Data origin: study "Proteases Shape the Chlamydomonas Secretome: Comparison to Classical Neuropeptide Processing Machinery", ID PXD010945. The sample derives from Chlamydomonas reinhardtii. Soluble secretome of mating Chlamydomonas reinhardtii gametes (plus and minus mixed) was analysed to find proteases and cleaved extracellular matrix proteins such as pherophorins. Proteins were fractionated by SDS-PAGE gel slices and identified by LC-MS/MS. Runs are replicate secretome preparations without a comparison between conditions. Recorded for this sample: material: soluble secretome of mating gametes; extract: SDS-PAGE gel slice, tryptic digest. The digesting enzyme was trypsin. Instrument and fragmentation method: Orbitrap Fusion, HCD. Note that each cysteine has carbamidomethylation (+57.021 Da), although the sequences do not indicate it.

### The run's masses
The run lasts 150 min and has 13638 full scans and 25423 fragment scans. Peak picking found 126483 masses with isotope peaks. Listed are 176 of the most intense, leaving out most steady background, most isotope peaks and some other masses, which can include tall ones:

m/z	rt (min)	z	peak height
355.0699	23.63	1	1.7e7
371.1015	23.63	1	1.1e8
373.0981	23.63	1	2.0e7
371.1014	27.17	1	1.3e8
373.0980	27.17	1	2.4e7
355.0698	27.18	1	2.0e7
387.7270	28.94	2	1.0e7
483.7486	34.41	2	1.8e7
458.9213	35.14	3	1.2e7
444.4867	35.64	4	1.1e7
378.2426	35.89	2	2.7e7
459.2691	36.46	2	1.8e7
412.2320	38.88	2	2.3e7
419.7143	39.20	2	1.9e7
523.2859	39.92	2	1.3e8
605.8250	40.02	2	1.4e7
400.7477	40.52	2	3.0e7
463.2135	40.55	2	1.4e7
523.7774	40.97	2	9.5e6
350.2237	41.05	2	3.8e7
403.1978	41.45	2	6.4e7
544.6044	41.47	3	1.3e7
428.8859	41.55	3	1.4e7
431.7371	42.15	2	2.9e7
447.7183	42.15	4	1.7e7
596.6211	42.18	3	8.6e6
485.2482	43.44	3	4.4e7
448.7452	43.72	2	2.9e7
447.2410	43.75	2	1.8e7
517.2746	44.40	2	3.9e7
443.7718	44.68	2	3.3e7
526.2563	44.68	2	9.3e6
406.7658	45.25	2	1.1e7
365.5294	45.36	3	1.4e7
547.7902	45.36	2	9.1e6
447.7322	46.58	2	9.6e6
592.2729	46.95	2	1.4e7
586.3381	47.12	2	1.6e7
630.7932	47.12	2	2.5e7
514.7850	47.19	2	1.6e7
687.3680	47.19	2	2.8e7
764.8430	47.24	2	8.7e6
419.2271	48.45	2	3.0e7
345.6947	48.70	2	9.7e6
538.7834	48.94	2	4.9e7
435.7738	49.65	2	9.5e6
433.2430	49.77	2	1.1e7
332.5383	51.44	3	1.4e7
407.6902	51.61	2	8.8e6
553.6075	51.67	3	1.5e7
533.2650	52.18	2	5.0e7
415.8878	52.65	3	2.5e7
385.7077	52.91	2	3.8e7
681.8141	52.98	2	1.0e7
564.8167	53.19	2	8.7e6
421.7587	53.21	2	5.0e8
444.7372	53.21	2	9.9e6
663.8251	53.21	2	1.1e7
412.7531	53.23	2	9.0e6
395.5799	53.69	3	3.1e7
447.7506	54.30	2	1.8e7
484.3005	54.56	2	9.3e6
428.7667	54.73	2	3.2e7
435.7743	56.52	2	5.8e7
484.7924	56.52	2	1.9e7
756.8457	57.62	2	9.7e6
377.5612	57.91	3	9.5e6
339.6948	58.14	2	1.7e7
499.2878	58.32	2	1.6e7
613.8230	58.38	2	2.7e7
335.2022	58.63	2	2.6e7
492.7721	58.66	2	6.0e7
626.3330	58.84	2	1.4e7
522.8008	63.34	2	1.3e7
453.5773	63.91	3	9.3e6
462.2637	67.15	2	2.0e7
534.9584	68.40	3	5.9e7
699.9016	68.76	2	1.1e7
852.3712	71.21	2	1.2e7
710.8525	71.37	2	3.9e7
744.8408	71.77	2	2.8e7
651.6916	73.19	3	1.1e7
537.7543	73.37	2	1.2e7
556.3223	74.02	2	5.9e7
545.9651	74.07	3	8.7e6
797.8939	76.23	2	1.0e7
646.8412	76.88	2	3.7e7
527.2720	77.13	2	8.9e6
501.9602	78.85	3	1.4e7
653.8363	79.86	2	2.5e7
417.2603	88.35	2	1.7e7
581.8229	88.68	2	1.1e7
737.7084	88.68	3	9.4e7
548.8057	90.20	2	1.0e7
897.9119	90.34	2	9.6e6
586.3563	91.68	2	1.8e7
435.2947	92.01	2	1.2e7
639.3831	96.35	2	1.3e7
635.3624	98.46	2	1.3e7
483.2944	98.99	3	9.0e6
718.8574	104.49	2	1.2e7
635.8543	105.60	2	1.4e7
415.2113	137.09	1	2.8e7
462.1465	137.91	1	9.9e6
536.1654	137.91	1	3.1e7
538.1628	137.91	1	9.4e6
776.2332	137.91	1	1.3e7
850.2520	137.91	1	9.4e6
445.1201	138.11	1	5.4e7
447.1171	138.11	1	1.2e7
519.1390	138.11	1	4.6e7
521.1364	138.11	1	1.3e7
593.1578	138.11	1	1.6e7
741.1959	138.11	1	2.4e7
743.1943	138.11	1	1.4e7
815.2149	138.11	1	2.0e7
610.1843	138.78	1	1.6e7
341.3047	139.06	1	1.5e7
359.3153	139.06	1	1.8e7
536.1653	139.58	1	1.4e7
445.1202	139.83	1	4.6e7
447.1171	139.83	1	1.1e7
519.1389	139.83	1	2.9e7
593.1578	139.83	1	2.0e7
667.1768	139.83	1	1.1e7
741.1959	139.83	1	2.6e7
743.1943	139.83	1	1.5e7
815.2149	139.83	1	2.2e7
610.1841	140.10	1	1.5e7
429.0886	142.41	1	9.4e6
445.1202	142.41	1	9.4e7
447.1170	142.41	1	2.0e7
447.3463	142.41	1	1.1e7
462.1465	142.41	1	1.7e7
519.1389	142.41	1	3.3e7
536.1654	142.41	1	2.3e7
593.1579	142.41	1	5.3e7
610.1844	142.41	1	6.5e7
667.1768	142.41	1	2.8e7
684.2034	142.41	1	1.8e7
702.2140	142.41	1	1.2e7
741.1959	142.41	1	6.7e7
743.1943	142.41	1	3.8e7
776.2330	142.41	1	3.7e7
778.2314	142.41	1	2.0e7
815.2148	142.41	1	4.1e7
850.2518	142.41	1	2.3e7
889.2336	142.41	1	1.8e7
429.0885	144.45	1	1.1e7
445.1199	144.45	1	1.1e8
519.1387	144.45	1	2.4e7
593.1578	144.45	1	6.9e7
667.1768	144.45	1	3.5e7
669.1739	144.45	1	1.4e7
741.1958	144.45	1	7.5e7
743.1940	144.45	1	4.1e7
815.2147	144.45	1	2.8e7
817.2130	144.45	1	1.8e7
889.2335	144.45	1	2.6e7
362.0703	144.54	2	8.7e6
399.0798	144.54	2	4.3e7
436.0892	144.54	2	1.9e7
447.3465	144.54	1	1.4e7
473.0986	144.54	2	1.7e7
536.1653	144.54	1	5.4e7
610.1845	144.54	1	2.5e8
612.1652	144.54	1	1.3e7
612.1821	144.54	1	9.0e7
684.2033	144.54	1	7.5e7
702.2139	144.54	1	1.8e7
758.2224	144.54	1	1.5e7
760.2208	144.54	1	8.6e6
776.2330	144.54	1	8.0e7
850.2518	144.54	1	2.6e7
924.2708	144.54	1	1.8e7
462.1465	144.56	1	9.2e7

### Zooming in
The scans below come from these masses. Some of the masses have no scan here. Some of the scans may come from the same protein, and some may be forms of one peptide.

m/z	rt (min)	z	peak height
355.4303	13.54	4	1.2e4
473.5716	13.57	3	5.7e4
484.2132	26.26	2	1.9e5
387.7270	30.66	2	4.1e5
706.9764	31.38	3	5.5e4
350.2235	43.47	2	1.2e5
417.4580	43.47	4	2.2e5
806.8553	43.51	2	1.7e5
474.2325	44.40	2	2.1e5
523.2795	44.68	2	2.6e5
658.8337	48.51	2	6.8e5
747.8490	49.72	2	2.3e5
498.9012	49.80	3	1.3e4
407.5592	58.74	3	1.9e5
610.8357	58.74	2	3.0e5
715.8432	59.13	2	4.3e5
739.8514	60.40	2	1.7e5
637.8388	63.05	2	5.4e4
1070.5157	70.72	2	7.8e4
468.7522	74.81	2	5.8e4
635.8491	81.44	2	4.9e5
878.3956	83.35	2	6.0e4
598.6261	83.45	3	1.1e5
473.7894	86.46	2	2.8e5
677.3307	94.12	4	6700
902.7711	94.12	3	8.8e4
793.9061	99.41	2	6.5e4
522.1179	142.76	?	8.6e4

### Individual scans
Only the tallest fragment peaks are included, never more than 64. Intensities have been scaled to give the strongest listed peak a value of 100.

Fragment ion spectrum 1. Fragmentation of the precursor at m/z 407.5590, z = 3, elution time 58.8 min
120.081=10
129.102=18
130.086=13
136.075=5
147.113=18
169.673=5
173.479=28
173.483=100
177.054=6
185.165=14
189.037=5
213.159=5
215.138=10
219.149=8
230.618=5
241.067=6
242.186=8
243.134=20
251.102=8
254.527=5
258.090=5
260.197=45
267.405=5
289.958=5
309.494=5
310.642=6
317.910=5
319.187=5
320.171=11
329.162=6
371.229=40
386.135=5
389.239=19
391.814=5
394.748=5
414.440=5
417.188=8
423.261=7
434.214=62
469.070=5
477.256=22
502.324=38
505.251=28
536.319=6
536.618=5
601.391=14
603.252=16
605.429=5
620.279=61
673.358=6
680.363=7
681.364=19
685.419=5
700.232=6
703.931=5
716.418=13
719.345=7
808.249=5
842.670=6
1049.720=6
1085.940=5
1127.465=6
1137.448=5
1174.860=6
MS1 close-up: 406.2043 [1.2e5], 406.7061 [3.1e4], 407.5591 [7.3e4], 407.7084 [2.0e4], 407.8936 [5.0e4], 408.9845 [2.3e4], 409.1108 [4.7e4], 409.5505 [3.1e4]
Peak annotations: 147.113 y(1), 260.197 y(2), 389.239 y(3), 502.324 y(4), 601.391 y(5), 716.418 y(6), 320.171 b(2), 434.214 b(3), 505.251 b(4), 620.279 b(5), 310.642 b(5)²⁺, 719.345 b(6), 129.102 y(1)-H2O, 130.086 y(1)-NH3, 242.186 y(2)-H2O, 371.229 y(3)-H2O, 417.188 b(3)-NH3, 603.252 b(5)-NH3, 477.256 a(4), 185.165 internal-VI-CO, 213.159 internal-VI, 215.138 internal-IE-CO, 243.134 internal-IE, 136.075 immonium Y
Potential peptides: {"RYNADVIELK": 0.99}
Protein: alanine--glyoxylate transaminase (CHLRE_06g294650v5, A8JFJ2)

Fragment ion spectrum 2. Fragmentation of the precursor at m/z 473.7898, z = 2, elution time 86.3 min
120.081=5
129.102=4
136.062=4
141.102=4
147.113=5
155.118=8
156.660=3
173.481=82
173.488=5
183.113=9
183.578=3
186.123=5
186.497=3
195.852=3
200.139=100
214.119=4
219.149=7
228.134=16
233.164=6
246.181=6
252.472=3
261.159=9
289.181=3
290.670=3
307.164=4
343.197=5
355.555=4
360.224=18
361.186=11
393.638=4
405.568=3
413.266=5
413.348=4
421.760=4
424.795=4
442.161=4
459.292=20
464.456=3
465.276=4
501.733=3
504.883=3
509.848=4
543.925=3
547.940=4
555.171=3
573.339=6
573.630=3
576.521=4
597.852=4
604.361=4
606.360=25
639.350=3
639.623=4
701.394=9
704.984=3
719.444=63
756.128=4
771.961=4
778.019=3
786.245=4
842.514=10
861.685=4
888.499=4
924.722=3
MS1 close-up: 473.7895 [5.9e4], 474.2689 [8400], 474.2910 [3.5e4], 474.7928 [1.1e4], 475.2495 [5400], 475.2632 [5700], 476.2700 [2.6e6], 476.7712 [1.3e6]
Peak annotations: 147.113 y(1), 246.181 y(2), 360.224 y(3), 459.292 y(4), 606.360 y(5), 719.444 y(6), 228.134 b(2), 701.394 b(6), 129.102 y(1)-H2O, 343.197 y(3)-NH3, 200.139 a(2), 465.276 parent-NH3²⁺, 186.123 internal-VN-CO, 214.119 internal-VN, 233.164 internal-LF-CO, 261.159 internal-LF, 361.186 internal-FVN, 120.081 immonium F
Potential peptides: {"NILFVNVK": 0.99}
Protein: Chalcone-flavonone isomerase family protein (CHLRE_12g517100v5, A0A2K3D3T8)

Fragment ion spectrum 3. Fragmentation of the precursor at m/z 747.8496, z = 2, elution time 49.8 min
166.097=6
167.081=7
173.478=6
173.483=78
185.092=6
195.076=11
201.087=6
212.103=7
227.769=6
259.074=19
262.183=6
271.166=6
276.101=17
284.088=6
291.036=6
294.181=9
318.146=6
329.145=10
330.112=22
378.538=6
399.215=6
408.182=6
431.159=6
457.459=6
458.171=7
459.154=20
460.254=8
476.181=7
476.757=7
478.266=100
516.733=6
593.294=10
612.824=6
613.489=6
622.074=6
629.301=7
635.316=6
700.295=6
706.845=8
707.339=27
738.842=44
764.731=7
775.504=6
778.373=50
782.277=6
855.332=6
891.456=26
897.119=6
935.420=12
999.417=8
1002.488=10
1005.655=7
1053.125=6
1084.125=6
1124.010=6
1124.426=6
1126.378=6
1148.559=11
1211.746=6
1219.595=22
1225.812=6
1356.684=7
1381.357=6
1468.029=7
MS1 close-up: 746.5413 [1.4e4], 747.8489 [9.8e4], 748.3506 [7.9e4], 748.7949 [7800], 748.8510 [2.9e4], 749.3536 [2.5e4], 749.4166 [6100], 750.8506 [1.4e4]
Peak annotations: 294.181 y(2), 478.266 y(4), 593.294 y(5), 707.339 y(6), 778.373 y(7), 891.456 y(8), 1148.559 y(10), 1219.595 y(11), 276.101 b(2), 476.181 b(4), 460.254 y(4)-H2O, 1002.488 y(9)-NH3, 212.103 b(2)-CH4SO, 259.074 b(2)-NH3, 330.112 b(3)-NH3, 458.171 b(4)-H2O, 459.154 b(4)-NH3, 700.295 b(6)-NH3, 999.417 b(9)-H2O, 738.842 parent-H2O²⁺, 167.081 internal-PS-H2O, 185.092 internal-PS, 201.087 internal-AE, 329.145 internal-AEQ
Potential peptides: {"QM[Oxidation]AEQIANDPSFK": 0.99}
Protein: STI1/HOP DP domain-containing protein (CHLRE_03g173350v5, A0A2K3DX75)

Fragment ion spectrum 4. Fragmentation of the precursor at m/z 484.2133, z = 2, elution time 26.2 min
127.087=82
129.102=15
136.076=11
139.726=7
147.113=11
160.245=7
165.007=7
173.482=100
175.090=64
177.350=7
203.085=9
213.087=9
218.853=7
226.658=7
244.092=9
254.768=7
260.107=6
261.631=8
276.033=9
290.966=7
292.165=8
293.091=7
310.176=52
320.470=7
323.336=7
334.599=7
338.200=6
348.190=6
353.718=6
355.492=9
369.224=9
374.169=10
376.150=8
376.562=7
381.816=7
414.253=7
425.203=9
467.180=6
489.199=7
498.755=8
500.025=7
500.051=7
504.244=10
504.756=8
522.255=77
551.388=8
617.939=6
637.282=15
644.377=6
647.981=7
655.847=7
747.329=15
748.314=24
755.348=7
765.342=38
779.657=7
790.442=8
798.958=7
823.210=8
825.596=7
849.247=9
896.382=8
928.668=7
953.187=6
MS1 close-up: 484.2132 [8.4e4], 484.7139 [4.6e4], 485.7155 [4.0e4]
Peak annotations: 147.113 y(1), 310.176 y(2), 425.203 y(3), 522.255 y(4), 261.631 y(4)²⁺, 637.282 y(5), 765.342 y(6), 896.382 y(7), 203.085 b(2), 129.102 y(1)-H2O, 292.165 y(2)-H2O, 504.244 y(4)-H2O, 747.329 y(6)-H2O, 748.314 y(6)-NH3, 374.169 y(6)-H2O²⁺, 175.090 a(2), 213.087 internal-DP, 244.092 internal-QD, 260.107 internal-MQ, 376.150 internal-PDY, 136.076 immonium Y
Potential peptides: {"AMQDPDYK": 0.99}
Protein: STI1/HOP DP domain-containing protein (CHLRE_03g173350v5, A0A2K3DX75)

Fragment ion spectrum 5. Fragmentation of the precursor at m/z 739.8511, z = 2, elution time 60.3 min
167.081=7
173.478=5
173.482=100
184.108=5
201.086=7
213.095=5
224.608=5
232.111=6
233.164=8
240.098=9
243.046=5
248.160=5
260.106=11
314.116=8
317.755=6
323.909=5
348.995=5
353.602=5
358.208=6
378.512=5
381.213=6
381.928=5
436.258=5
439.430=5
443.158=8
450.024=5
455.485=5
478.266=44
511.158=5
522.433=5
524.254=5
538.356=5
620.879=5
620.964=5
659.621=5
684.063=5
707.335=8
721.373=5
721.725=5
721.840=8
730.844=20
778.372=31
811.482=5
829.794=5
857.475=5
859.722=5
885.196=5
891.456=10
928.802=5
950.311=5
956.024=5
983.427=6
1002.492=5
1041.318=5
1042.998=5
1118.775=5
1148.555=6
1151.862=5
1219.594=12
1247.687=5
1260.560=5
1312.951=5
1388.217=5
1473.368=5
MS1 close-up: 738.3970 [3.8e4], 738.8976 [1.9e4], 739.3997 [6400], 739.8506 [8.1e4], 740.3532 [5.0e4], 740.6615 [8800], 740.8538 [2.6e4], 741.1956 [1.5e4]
Against scan 3, the neutral mass is about 16.00 Da lighter. The peaks in common include that scan's y(4), y(6), y(7), y(8), y(10) and y(11). Moved by the same mass: scan 3's b(2) to 260.106.
Peak annotations: 381.213 y(3), 478.266 y(4), 707.335 y(6), 778.372 y(7), 891.456 y(8), 1148.555 y(10), 1219.594 y(11), 260.106 b(2), 1002.492 y(9)-NH3, 314.116 b(3)-NH3, 443.158 b(4)-NH3, 983.427 b(9)-H2O, 232.111 a(2), 730.844 parent-H2O²⁺
Potential peptides: {"QMAEQIANDPSFK": 0.99}
Protein: STI1/HOP DP domain-containing protein (CHLRE_03g173350v5, A0A2K3DX75)

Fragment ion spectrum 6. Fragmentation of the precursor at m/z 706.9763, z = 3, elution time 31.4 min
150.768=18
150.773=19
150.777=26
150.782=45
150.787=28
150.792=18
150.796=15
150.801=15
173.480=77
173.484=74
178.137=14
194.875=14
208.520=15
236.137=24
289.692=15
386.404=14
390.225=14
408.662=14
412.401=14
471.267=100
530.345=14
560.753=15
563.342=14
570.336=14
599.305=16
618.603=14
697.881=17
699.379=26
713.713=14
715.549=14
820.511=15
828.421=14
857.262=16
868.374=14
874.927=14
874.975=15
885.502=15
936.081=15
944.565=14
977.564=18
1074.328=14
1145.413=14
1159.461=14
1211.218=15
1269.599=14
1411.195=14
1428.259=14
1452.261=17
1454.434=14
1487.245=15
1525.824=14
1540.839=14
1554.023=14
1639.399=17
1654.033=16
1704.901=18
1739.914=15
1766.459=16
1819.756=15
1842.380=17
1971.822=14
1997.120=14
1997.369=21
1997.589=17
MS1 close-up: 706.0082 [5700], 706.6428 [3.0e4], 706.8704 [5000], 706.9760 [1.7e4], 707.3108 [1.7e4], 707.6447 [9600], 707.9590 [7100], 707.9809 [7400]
Peak annotations: 471.267 y(4), 236.137 y(4)²⁺, 570.336 y(5), 699.379 y(6), 828.421 y(7)
Potential peptides: {"KGAEEEEDGSEEEEVPAQR as its M+1 isotope": 0.60}
Protein: Uncharacterized protein (CHLRE_03g144647v5, A0A2K3DV67), if the peptide is right

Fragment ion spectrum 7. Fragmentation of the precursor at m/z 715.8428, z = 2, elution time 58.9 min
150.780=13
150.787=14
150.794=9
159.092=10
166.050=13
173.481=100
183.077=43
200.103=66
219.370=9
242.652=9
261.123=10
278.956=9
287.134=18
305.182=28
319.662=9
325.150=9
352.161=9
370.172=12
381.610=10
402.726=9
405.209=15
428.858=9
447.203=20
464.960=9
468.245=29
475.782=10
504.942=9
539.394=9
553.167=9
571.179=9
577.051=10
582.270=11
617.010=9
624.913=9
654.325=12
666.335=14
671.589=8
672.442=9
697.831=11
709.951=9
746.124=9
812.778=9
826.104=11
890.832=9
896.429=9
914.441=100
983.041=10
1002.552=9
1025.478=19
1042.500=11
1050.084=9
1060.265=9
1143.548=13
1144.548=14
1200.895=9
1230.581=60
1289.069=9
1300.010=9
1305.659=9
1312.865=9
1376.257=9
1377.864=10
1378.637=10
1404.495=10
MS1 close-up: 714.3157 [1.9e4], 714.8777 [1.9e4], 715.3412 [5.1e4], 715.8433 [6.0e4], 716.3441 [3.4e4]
Peak annotations: -
Potential peptides: no peptide assigned

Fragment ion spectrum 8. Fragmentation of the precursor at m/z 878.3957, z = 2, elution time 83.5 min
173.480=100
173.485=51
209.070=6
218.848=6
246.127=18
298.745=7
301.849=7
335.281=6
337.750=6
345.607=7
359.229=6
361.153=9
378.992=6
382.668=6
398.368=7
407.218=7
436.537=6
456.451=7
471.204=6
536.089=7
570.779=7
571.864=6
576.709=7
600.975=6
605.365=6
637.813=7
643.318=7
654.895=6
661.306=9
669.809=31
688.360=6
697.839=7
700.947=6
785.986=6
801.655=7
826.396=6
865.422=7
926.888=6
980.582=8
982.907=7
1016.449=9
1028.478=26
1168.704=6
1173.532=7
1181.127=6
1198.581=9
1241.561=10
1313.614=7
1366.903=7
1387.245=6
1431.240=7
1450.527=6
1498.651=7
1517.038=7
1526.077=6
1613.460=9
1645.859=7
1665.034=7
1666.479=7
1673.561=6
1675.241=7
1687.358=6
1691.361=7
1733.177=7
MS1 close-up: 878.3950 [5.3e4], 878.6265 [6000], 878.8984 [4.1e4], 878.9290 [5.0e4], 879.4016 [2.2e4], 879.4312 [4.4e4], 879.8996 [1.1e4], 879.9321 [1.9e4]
Peak annotations: 1016.449 y(8), 1241.561 y(11), 669.809 y(12)²⁺, 361.153 b(3), 865.422 y(7)-CH4SO, 637.813 y(12)-CH4SO²⁺, 661.306 y(12)-NH3²⁺, 246.127 a(2)
Potential peptides: {"CLSGPPGASPFFM[Oxidation]SER": 0.90}
Protein: alanine--glyoxylate transaminase (CHLRE_06g294650v5, A8JFJ2)
Likely co-fragmented peptide: VSIGSDAVDAAQAYYAR (2+), giving 643.318 y(5), 1028.478 y(9), 1198.581 y(11), 1313.614 y(12)

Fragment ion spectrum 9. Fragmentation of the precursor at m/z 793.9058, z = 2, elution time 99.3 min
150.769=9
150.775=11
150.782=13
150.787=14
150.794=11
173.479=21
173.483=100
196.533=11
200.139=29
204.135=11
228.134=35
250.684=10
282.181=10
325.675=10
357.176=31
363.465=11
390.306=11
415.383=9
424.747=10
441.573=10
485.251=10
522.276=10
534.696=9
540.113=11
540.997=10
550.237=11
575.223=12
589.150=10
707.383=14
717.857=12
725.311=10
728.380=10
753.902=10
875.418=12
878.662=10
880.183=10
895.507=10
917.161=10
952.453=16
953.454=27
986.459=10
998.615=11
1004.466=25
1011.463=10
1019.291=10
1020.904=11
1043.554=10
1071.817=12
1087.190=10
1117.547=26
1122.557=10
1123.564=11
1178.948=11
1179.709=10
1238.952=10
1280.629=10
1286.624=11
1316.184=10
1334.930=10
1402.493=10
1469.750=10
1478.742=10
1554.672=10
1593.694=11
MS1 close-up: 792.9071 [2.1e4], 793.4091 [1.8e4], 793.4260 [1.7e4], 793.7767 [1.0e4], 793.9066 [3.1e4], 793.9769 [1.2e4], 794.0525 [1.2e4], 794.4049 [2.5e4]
Peak annotations: 875.418 y(8), 1004.466 y(9), 1117.547 y(10), 228.134 b(2), 357.176 b(3), 986.459 y(9)-H2O, 200.139 a(2)
Potential peptides: {"NLEILENTEDALGR": 0.90}
Protein: Agmatine deiminase (CHLRE_01g009350v5, A0A2K3E5A5)

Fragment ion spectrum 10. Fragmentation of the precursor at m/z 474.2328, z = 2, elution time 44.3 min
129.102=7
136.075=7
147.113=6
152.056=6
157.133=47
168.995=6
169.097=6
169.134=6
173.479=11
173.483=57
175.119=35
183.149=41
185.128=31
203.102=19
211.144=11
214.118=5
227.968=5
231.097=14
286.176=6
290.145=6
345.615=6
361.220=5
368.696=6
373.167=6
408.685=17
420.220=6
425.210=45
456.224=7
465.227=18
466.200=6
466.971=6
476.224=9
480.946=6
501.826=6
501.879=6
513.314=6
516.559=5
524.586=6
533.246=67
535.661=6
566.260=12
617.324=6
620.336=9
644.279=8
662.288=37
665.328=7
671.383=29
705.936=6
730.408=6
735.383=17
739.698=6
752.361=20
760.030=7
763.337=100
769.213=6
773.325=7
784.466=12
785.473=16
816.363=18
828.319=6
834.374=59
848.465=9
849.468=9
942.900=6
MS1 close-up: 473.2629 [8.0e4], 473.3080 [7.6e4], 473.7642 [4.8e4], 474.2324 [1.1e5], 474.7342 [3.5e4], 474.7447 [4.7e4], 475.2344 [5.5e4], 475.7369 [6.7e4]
Peak annotations: 175.119 y(1), 290.145 y(2), 476.224 y(3), 533.246 y(4), 662.288 y(5), 763.337 y(6), 834.374 y(7), 185.128 b(2), 286.176 b(3), 644.279 y(5)-H2O, 373.167 y(6)-H2O²⁺, 816.363 y(7)-H2O, 408.685 y(7)-H2O²⁺, 157.133 a(2), 465.227 parent-H2O²⁺, 203.102 internal-TE-CO, 231.097 internal-TE
Potential peptides: {"IATEGWDR": 0.99}
Protein: Uncharacterized protein (CHLRE_03g144647v5, A0A2K3DV67)

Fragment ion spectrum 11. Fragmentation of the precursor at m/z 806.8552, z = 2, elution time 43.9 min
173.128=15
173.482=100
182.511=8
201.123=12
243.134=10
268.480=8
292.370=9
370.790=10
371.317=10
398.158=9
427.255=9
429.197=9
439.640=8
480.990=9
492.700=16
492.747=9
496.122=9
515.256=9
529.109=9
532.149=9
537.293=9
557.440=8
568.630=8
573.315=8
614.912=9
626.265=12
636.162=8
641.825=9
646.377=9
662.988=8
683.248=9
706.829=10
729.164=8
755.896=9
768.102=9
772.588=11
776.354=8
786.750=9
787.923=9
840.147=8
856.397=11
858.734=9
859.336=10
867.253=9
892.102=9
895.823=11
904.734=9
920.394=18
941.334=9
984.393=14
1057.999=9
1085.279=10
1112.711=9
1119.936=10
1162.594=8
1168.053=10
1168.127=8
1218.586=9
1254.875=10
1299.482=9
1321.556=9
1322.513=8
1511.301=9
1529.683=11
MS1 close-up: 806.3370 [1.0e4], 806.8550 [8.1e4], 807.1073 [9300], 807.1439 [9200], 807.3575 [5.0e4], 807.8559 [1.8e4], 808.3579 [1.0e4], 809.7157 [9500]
Peak annotations: 626.265 y(5), 984.393 y(8), 492.700 y(8)²⁺, 201.123 b(2), 920.394 y(8)-CH4SO, 173.128 a(2)
Potential peptides: {"SIIEADPNM[Oxidation]ANMM[Dioxidation]K": 0.20, "SIIEADPNM[Oxidation]ANM[Dioxidation]MK": 0.15}
The doubt is over which residue is modified.
Protein: STI1/HOP DP domain-containing protein (CHLRE_03g173350v5, A0A2K3DX75), if the peptide is right

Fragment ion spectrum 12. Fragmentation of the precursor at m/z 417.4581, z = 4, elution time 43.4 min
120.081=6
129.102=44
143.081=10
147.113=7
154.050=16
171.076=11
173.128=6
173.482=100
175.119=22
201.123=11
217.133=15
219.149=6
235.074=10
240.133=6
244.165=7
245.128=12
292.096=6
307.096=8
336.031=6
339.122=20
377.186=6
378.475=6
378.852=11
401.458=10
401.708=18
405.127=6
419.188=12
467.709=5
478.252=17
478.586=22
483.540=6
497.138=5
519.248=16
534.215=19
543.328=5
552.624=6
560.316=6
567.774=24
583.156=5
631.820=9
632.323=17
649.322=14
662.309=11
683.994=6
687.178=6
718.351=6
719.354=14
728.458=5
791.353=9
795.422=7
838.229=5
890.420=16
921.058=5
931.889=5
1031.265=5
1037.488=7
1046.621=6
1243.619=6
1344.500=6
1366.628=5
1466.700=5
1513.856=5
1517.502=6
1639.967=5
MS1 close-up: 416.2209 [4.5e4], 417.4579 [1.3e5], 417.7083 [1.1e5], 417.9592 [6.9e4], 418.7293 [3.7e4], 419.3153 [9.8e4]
Peak annotations: 175.119 y(1), 419.188 y(3), 534.215 y(4), 662.309 y(5), 791.353 y(6), 890.420 y(7), 1037.488 y(8), 519.248 y(8)²⁺, 567.774 y(9)²⁺, 378.852 y(9)³⁺, 631.820 y(10)²⁺, 478.252 y(12)³⁺, 235.074 b(2), 292.096 b(3), 171.076 b(2)-CH4SO, 401.458 parent-CH4SO⁴⁺, 120.081 immonium F, 401.708 parent-CH4SO⁴⁺+i, 478.586 y(12)³⁺+i
Potential peptides: {"SM[Oxidation]GLKPFVEKDEDR": 0.99}
Protein: alanine--glyoxylate transaminase (CHLRE_06g294650v5, A8JFJ2)

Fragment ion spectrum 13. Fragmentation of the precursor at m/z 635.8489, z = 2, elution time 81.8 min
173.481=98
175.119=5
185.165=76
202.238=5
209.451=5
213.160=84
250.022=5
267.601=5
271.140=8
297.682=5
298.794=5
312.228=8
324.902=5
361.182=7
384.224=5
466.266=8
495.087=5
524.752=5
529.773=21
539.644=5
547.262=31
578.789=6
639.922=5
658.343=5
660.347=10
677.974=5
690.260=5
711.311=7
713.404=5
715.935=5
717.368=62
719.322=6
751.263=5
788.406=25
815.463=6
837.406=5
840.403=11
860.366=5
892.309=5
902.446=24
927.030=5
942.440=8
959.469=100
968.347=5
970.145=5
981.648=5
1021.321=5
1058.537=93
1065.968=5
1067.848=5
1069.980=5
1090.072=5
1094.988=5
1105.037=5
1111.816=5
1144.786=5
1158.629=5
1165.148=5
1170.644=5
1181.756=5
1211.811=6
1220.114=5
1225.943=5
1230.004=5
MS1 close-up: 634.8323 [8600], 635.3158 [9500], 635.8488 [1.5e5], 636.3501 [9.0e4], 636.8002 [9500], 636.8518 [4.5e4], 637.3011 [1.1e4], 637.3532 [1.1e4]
Peak annotations: 175.119 y(1), 361.182 y(3), 547.262 y(4), 660.347 y(5), 717.368 y(6), 788.406 y(7), 902.446 y(8), 959.469 y(9), 1058.537 y(10), 529.773 y(10)²⁺, 213.160 b(2), 312.228 b(3), 942.440 y(9)-NH3, 466.266 b(5)-NH3, 185.165 a(2), 271.140 internal-VGN, 384.224 internal-LVGN
Potential peptides: {"VLVGNAGIWGER": 0.99}
Protein: alanine--glyoxylate transaminase (CHLRE_06g294650v5, A8JFJ2)

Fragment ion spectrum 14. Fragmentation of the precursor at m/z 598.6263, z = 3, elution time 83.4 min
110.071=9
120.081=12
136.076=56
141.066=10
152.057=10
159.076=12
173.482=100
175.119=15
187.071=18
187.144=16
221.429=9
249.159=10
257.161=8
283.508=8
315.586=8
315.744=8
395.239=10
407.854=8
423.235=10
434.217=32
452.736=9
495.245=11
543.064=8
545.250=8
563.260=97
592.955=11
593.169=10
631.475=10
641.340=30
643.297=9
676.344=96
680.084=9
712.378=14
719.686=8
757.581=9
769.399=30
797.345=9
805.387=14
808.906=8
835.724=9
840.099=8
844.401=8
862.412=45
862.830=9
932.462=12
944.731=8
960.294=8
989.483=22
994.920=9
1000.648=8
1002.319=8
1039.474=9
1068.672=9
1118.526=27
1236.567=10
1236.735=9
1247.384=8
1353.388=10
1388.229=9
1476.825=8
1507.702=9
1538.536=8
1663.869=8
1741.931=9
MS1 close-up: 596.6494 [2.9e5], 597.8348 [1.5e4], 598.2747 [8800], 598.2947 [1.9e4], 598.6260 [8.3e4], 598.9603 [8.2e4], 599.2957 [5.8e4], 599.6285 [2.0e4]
Peak annotations: 175.119 y(1), 434.217 y(3), 563.260 y(4), 676.344 y(5), 805.387 y(6), 862.412 y(7), 423.235 b(4), 641.340 b(6), 712.378 b(7), 769.399 b(8), 932.462 b(9), 989.483 b(10), 495.245 b(10)²⁺, 1118.526 b(11), 257.161 y(2)-NH3, 545.250 y(4)-H2O, 844.401 y(7)-H2O, 395.239 a(4), 592.955 parent-NH3³⁺, 159.076 internal-GE-CO, 187.071 internal-GE, 110.071 immonium H, 120.081 immonium F, 136.076 immonium Y
Potential peptides: {"TALHFAAGYGELECVR": 0.99}
Protein: STI1/HOP DP domain-containing protein (CHLRE_03g173350v5, A0A2K3DX75)

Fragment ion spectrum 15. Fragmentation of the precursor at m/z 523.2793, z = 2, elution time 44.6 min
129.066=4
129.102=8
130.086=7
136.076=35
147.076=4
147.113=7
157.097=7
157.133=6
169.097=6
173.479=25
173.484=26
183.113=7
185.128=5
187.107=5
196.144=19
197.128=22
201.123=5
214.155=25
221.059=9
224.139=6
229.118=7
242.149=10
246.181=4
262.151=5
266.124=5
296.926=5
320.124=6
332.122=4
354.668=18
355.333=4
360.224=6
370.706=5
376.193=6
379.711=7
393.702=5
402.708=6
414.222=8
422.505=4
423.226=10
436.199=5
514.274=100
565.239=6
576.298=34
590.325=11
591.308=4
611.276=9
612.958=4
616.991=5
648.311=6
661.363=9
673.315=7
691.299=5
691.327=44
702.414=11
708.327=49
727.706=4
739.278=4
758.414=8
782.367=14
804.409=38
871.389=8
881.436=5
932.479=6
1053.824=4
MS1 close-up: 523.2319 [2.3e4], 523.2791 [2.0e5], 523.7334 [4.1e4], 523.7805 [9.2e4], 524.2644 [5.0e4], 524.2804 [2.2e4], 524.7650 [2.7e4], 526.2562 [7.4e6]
Peak annotations: 147.113 y(1), 246.181 y(2), 360.224 y(3), 576.298 y(5), 691.327 y(6), 804.409 y(7), 402.708 y(7)²⁺, 242.149 b(2), 129.102 y(1)-H2O, 130.086 y(1)-NH3, 673.315 y(6)-H2O, 393.702 y(7)-H2O²⁺, 224.139 b(2)-H2O, 782.367 b(7)-H2O, 881.436 b(8)-H2O, 214.155 a(2), 514.274 parent-H2O²⁺, 201.123 internal-LD-CO, 229.118 internal-LD
Potential peptides: {"QLLDSENVK": 0.99}
Protein: Chalcone-flavonone isomerase family protein (CHLRE_12g517100v5, A0A2K3D3T8)

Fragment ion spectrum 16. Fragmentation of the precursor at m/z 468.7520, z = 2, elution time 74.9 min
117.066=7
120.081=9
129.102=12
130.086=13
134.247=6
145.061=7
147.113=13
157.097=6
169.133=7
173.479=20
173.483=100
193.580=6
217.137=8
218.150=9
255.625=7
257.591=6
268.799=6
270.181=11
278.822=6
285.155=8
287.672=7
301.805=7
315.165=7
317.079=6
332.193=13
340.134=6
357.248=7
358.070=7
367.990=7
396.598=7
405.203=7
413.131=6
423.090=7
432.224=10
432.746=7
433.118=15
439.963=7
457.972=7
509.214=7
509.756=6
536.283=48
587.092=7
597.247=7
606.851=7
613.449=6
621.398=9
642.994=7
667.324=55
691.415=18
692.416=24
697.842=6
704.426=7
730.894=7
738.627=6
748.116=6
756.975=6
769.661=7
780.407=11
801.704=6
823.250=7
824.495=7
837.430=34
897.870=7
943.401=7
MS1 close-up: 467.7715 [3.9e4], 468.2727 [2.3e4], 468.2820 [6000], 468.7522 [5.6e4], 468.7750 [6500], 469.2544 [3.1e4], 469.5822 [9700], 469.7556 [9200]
Peak annotations: 147.113 y(1), 218.150 y(2), 332.193 y(3), 536.283 y(5), 667.324 y(6), 780.407 y(7), 837.430 y(8), 157.097 b(2), 270.181 b(3), 130.086 y(1)-NH3, 315.165 y(3)-NH3, 129.102 a(2), 120.081 immonium F
Potential peptides: {"VGIMGFNAK": 0.99}
Protein: alanine--glyoxylate transaminase (CHLRE_06g294650v5, A8JFJ2)

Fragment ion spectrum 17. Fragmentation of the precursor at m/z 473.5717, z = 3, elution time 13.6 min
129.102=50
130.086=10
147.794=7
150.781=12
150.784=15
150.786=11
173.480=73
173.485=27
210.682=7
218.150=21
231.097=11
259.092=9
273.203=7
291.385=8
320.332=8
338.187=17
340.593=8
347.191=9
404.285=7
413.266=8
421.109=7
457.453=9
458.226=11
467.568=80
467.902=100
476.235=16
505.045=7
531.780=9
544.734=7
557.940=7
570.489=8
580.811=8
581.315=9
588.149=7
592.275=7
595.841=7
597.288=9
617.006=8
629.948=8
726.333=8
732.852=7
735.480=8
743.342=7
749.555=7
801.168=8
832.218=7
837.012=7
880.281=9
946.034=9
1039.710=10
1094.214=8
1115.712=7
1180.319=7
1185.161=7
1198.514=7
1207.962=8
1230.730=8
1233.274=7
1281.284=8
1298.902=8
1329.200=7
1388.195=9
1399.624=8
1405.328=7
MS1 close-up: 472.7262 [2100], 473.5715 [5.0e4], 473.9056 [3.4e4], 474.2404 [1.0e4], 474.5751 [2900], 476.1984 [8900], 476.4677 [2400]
Peak annotations: 218.150 y(2), 347.191 y(3), 476.235 y(4), 338.187 y(6)²⁺, 580.811 y(10)²⁺, 259.092 b(2), 129.102 y(1)-H2O, 130.086 y(1)-NH3, 458.226 y(4)-H2O, 597.288 b(5)-H2O, 726.333 b(6)-H2O, 592.275 b(10)-H2O²⁺, 231.097 a(2), 467.568 parent-H2O³⁺, 467.902 parent-H2O³⁺+i, 581.315 y(10)²⁺+i
Potential peptides: {"EEVKEEAKEEAK": 0.90}
Protein: STI1/HOP DP domain-containing protein (CHLRE_03g173350v5, A0A2K3DX75)

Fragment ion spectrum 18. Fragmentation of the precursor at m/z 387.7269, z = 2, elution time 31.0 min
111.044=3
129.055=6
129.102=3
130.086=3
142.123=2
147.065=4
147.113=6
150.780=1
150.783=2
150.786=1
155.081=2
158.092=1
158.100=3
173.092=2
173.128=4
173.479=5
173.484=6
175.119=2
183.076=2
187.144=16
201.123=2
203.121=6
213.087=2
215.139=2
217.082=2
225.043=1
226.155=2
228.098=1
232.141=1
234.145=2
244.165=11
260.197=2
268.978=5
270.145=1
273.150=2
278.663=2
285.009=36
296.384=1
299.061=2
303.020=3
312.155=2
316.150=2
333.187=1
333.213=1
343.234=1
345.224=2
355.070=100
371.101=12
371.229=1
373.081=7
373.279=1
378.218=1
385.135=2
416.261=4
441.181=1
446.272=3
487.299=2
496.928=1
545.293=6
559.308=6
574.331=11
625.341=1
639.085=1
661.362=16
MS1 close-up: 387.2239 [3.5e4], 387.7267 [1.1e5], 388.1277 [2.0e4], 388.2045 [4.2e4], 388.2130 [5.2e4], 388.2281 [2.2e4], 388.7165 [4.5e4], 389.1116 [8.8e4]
Peak annotations: 175.119 y(1), 232.141 y(2), 345.224 y(3), 416.261 y(4), 487.299 y(5), 574.331 y(6), 661.362 y(7), 201.123 b(2), 158.092 y(1)-NH3, 278.663 y(6)-H2O²⁺, 270.145 b(3)-H2O, 173.128 a(2)
Potential peptides: {"ISSAALGR": 0.90}
Protein: Chalcone-flavonone isomerase family protein (CHLRE_12g517100v5, A0A2K3D3T8)

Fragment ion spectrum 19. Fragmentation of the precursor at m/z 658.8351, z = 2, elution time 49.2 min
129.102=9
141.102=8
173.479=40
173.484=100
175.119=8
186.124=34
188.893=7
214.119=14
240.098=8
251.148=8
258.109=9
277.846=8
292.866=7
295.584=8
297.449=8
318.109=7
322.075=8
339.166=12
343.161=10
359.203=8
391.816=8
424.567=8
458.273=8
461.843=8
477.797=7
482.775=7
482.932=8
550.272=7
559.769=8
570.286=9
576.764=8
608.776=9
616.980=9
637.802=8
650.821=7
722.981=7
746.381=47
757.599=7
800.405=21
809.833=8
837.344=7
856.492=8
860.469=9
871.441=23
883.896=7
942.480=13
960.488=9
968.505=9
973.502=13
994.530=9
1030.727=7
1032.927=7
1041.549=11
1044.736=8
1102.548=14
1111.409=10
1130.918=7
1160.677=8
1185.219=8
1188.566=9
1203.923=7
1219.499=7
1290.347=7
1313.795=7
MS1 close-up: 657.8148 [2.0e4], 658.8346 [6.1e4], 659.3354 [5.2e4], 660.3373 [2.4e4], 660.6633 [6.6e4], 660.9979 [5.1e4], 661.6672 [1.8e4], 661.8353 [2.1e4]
Peak annotations: 175.119 y(1), 359.203 y(3), 458.273 y(4), 856.492 y(8), 1188.566 y(11), 186.124 b(2), 570.286 y(5)-NH3
Potential peptides: {"KGCDGVLEVPSR": 0.90}
Protein: alanine--glyoxylate transaminase (CHLRE_06g294650v5, A8JFJ2)

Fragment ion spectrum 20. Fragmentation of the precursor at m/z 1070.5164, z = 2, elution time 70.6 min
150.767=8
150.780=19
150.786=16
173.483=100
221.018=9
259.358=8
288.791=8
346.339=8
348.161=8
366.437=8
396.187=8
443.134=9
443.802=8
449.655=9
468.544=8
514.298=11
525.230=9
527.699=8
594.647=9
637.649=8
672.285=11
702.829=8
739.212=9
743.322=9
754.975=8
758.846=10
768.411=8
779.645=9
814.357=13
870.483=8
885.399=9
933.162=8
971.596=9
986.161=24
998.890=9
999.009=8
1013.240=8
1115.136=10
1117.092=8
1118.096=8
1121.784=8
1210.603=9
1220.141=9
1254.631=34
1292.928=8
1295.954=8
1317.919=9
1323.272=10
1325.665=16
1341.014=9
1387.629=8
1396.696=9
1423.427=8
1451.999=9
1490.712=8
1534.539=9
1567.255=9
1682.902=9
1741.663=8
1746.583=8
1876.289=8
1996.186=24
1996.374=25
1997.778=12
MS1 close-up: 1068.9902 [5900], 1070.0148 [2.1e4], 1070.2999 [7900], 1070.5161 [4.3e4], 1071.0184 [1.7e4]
Peak annotations: -
Potential peptides: not identified

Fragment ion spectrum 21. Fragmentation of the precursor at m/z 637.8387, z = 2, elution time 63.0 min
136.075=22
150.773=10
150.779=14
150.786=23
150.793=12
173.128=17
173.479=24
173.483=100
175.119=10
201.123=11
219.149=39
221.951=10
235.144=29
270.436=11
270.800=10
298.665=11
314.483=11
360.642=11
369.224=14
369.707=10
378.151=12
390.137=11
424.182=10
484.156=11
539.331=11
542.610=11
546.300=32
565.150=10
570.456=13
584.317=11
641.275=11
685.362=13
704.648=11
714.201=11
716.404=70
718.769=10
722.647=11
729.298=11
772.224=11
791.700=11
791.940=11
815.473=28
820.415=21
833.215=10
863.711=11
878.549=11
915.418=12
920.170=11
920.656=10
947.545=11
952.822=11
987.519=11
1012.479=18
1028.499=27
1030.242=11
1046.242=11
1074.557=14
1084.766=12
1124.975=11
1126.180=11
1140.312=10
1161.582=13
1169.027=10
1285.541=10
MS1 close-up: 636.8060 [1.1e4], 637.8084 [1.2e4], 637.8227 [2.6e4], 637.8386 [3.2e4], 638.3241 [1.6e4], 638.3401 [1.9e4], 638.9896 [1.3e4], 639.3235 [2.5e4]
Peak annotations: 175.119 y(1), 546.300 y(5), 716.404 y(7), 815.473 y(8), 987.519 y(10), 1074.557 y(11), 1161.582 y(12), 201.123 b(2), 173.128 a(2)
Potential peptides: {"LSSGDVGLGLNSR": 0.99}
Protein: Uncharacterized protein (CHLRE_17g739550v5, A8IR01)

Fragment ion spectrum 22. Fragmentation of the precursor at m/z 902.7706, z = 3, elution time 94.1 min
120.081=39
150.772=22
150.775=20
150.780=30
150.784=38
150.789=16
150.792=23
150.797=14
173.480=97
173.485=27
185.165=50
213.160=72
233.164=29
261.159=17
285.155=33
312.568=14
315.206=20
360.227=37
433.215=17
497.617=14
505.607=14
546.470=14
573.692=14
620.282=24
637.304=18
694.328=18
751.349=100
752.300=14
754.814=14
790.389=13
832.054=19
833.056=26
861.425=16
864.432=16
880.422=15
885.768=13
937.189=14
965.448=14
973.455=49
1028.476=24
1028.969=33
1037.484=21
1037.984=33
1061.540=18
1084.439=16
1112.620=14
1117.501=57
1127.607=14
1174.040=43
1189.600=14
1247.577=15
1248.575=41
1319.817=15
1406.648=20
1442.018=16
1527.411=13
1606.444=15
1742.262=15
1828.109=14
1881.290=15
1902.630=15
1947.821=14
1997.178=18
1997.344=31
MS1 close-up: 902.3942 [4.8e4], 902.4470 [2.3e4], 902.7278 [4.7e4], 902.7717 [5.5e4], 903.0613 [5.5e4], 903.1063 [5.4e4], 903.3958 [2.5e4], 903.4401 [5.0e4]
Peak annotations: 620.282 y(5), 790.389 y(7), 861.425 y(8), 1061.540 y(10), 1189.600 y(11), 880.422 y(17)²⁺, 973.455 y(19)²⁺, 1037.484 y(20)²⁺, 1117.501 y(21)²⁺, 1174.040 y(22)²⁺, 1247.577 y(23)²⁺, 832.054 y(23)³⁺, 213.160 b(2), 360.227 b(3), 1028.476 y(20)-H2O²⁺, 1028.969 y(20)-NH3²⁺, 185.165 a(2), 120.081 immonium F, 1037.984 y(20)²⁺+i
Potential peptides: {"VLFLCQGESSTGTHQSLAGLGEVCR": 0.90}
Protein: alanine--glyoxylate transaminase (CHLRE_06g294650v5, A8JFJ2)
Likely co-fragmented peptide: GGGGSFGYSYGGGSGGGFSASSLGGGFGGGSR (3+), giving 433.215 y(5), 637.304 y(7), 694.328 y(8), 751.349 y(9), 864.432 y(10)

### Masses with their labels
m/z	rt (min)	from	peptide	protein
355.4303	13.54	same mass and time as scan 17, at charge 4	EEVKEEAKEEAK	STI1/HOP DP domain-containing protein (A0A2K3DX75)
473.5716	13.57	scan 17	EEVKEEAKEEAK	STI1/HOP DP domain-containing protein (A0A2K3DX75)
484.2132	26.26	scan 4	AMQDPDYK	STI1/HOP DP domain-containing protein (A0A2K3DX75)
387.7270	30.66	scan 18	ISSAALGR	Chalcone-flavonone isomerase family protein (A0A2K3D3T8)
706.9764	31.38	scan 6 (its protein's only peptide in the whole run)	KGAEEEEDGSEEEEVPAQR as its M+1 isotope (uncertain)	Uncharacterized protein (A0A2K3DV67), if the peptide is right (rests on one peptide)
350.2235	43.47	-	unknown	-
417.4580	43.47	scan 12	SM[Oxidation]GLKPFVEKDEDR	alanine--glyoxylate transaminase (A8JFJ2)
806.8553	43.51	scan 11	SIIEADPNM[Oxidation]ANMM[Dioxidation]K (only a guess)	STI1/HOP DP domain-containing protein (A0A2K3DX75), if the peptide is right
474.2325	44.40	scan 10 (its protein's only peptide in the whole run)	IATEGWDR	Uncharacterized protein (A0A2K3DV67) (rests on one peptide)
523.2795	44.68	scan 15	QLLDSENVK	Chalcone-flavonone isomerase family protein (A0A2K3D3T8)
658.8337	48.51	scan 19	KGCDGVLEVPSR	alanine--glyoxylate transaminase (A8JFJ2)
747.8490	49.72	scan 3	QM[Oxidation]AEQIANDPSFK	STI1/HOP DP domain-containing protein (A0A2K3DX75)
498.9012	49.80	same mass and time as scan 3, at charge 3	QM[Oxidation]AEQIANDPSFK	STI1/HOP DP domain-containing protein (A0A2K3DX75)
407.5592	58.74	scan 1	RYNADVIELK	alanine--glyoxylate transaminase (A8JFJ2)
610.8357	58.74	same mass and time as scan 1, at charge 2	RYNADVIELK	alanine--glyoxylate transaminase (A8JFJ2)
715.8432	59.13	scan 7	unknown	-
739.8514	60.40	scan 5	QMAEQIANDPSFK	STI1/HOP DP domain-containing protein (A0A2K3DX75)
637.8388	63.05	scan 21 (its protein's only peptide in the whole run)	LSSGDVGLGLNSR	Uncharacterized protein (A8IR01) (rests on one peptide)
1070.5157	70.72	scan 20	unknown	-
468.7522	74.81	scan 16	VGIMGFNAK	alanine--glyoxylate transaminase (A8JFJ2)
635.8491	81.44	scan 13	VLVGNAGIWGER	alanine--glyoxylate transaminase (A8JFJ2)
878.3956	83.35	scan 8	CLSGPPGASPFFM[Oxidation]SER	alanine--glyoxylate transaminase (A8JFJ2)
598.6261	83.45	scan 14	TALHFAAGYGELECVR	STI1/HOP DP domain-containing protein (A0A2K3DX75)
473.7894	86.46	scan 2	NILFVNVK	Chalcone-flavonone isomerase family protein (A0A2K3D3T8)
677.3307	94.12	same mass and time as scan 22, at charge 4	VLFLCQGESSTGTHQSLAGLGEVCR	alanine--glyoxylate transaminase (A8JFJ2)
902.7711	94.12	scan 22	VLFLCQGESSTGTHQSLAGLGEVCR	alanine--glyoxylate transaminase (A8JFJ2)
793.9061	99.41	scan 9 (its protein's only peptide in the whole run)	NLEILENTEDALGR	Agmatine deiminase (A0A2K3E5A5) (rests on one peptide)
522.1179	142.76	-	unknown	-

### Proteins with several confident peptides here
- Scans 1, 8, 12, 13, 16, 19 and 22: 7 peptides of alanine--glyoxylate transaminase (CHLRE_06g294650v5, A8JFJ2). These scans cover residues 45-56, 133-144, 151-160, 183-207, 243-258, 336-349 and 393-401 of its 422 residues.
- Scans 2, 15 and 18: 3 peptides of Chalcone-flavonone isomerase family protein (CHLRE_12g517100v5, A0A2K3D3T8). These scans cover residues 77-84, 214-221 and 247-255 of its 261 residues.
- Scans 3, 4, 5, 14 and 17: 4 peptides of STI1/HOP DP domain-containing protein (CHLRE_03g173350v5, A0A2K3DX75). These scans cover residues 34-46, 161-168, 277-292 and 362-373 of its 373 residues. Scan 11 may belong here too.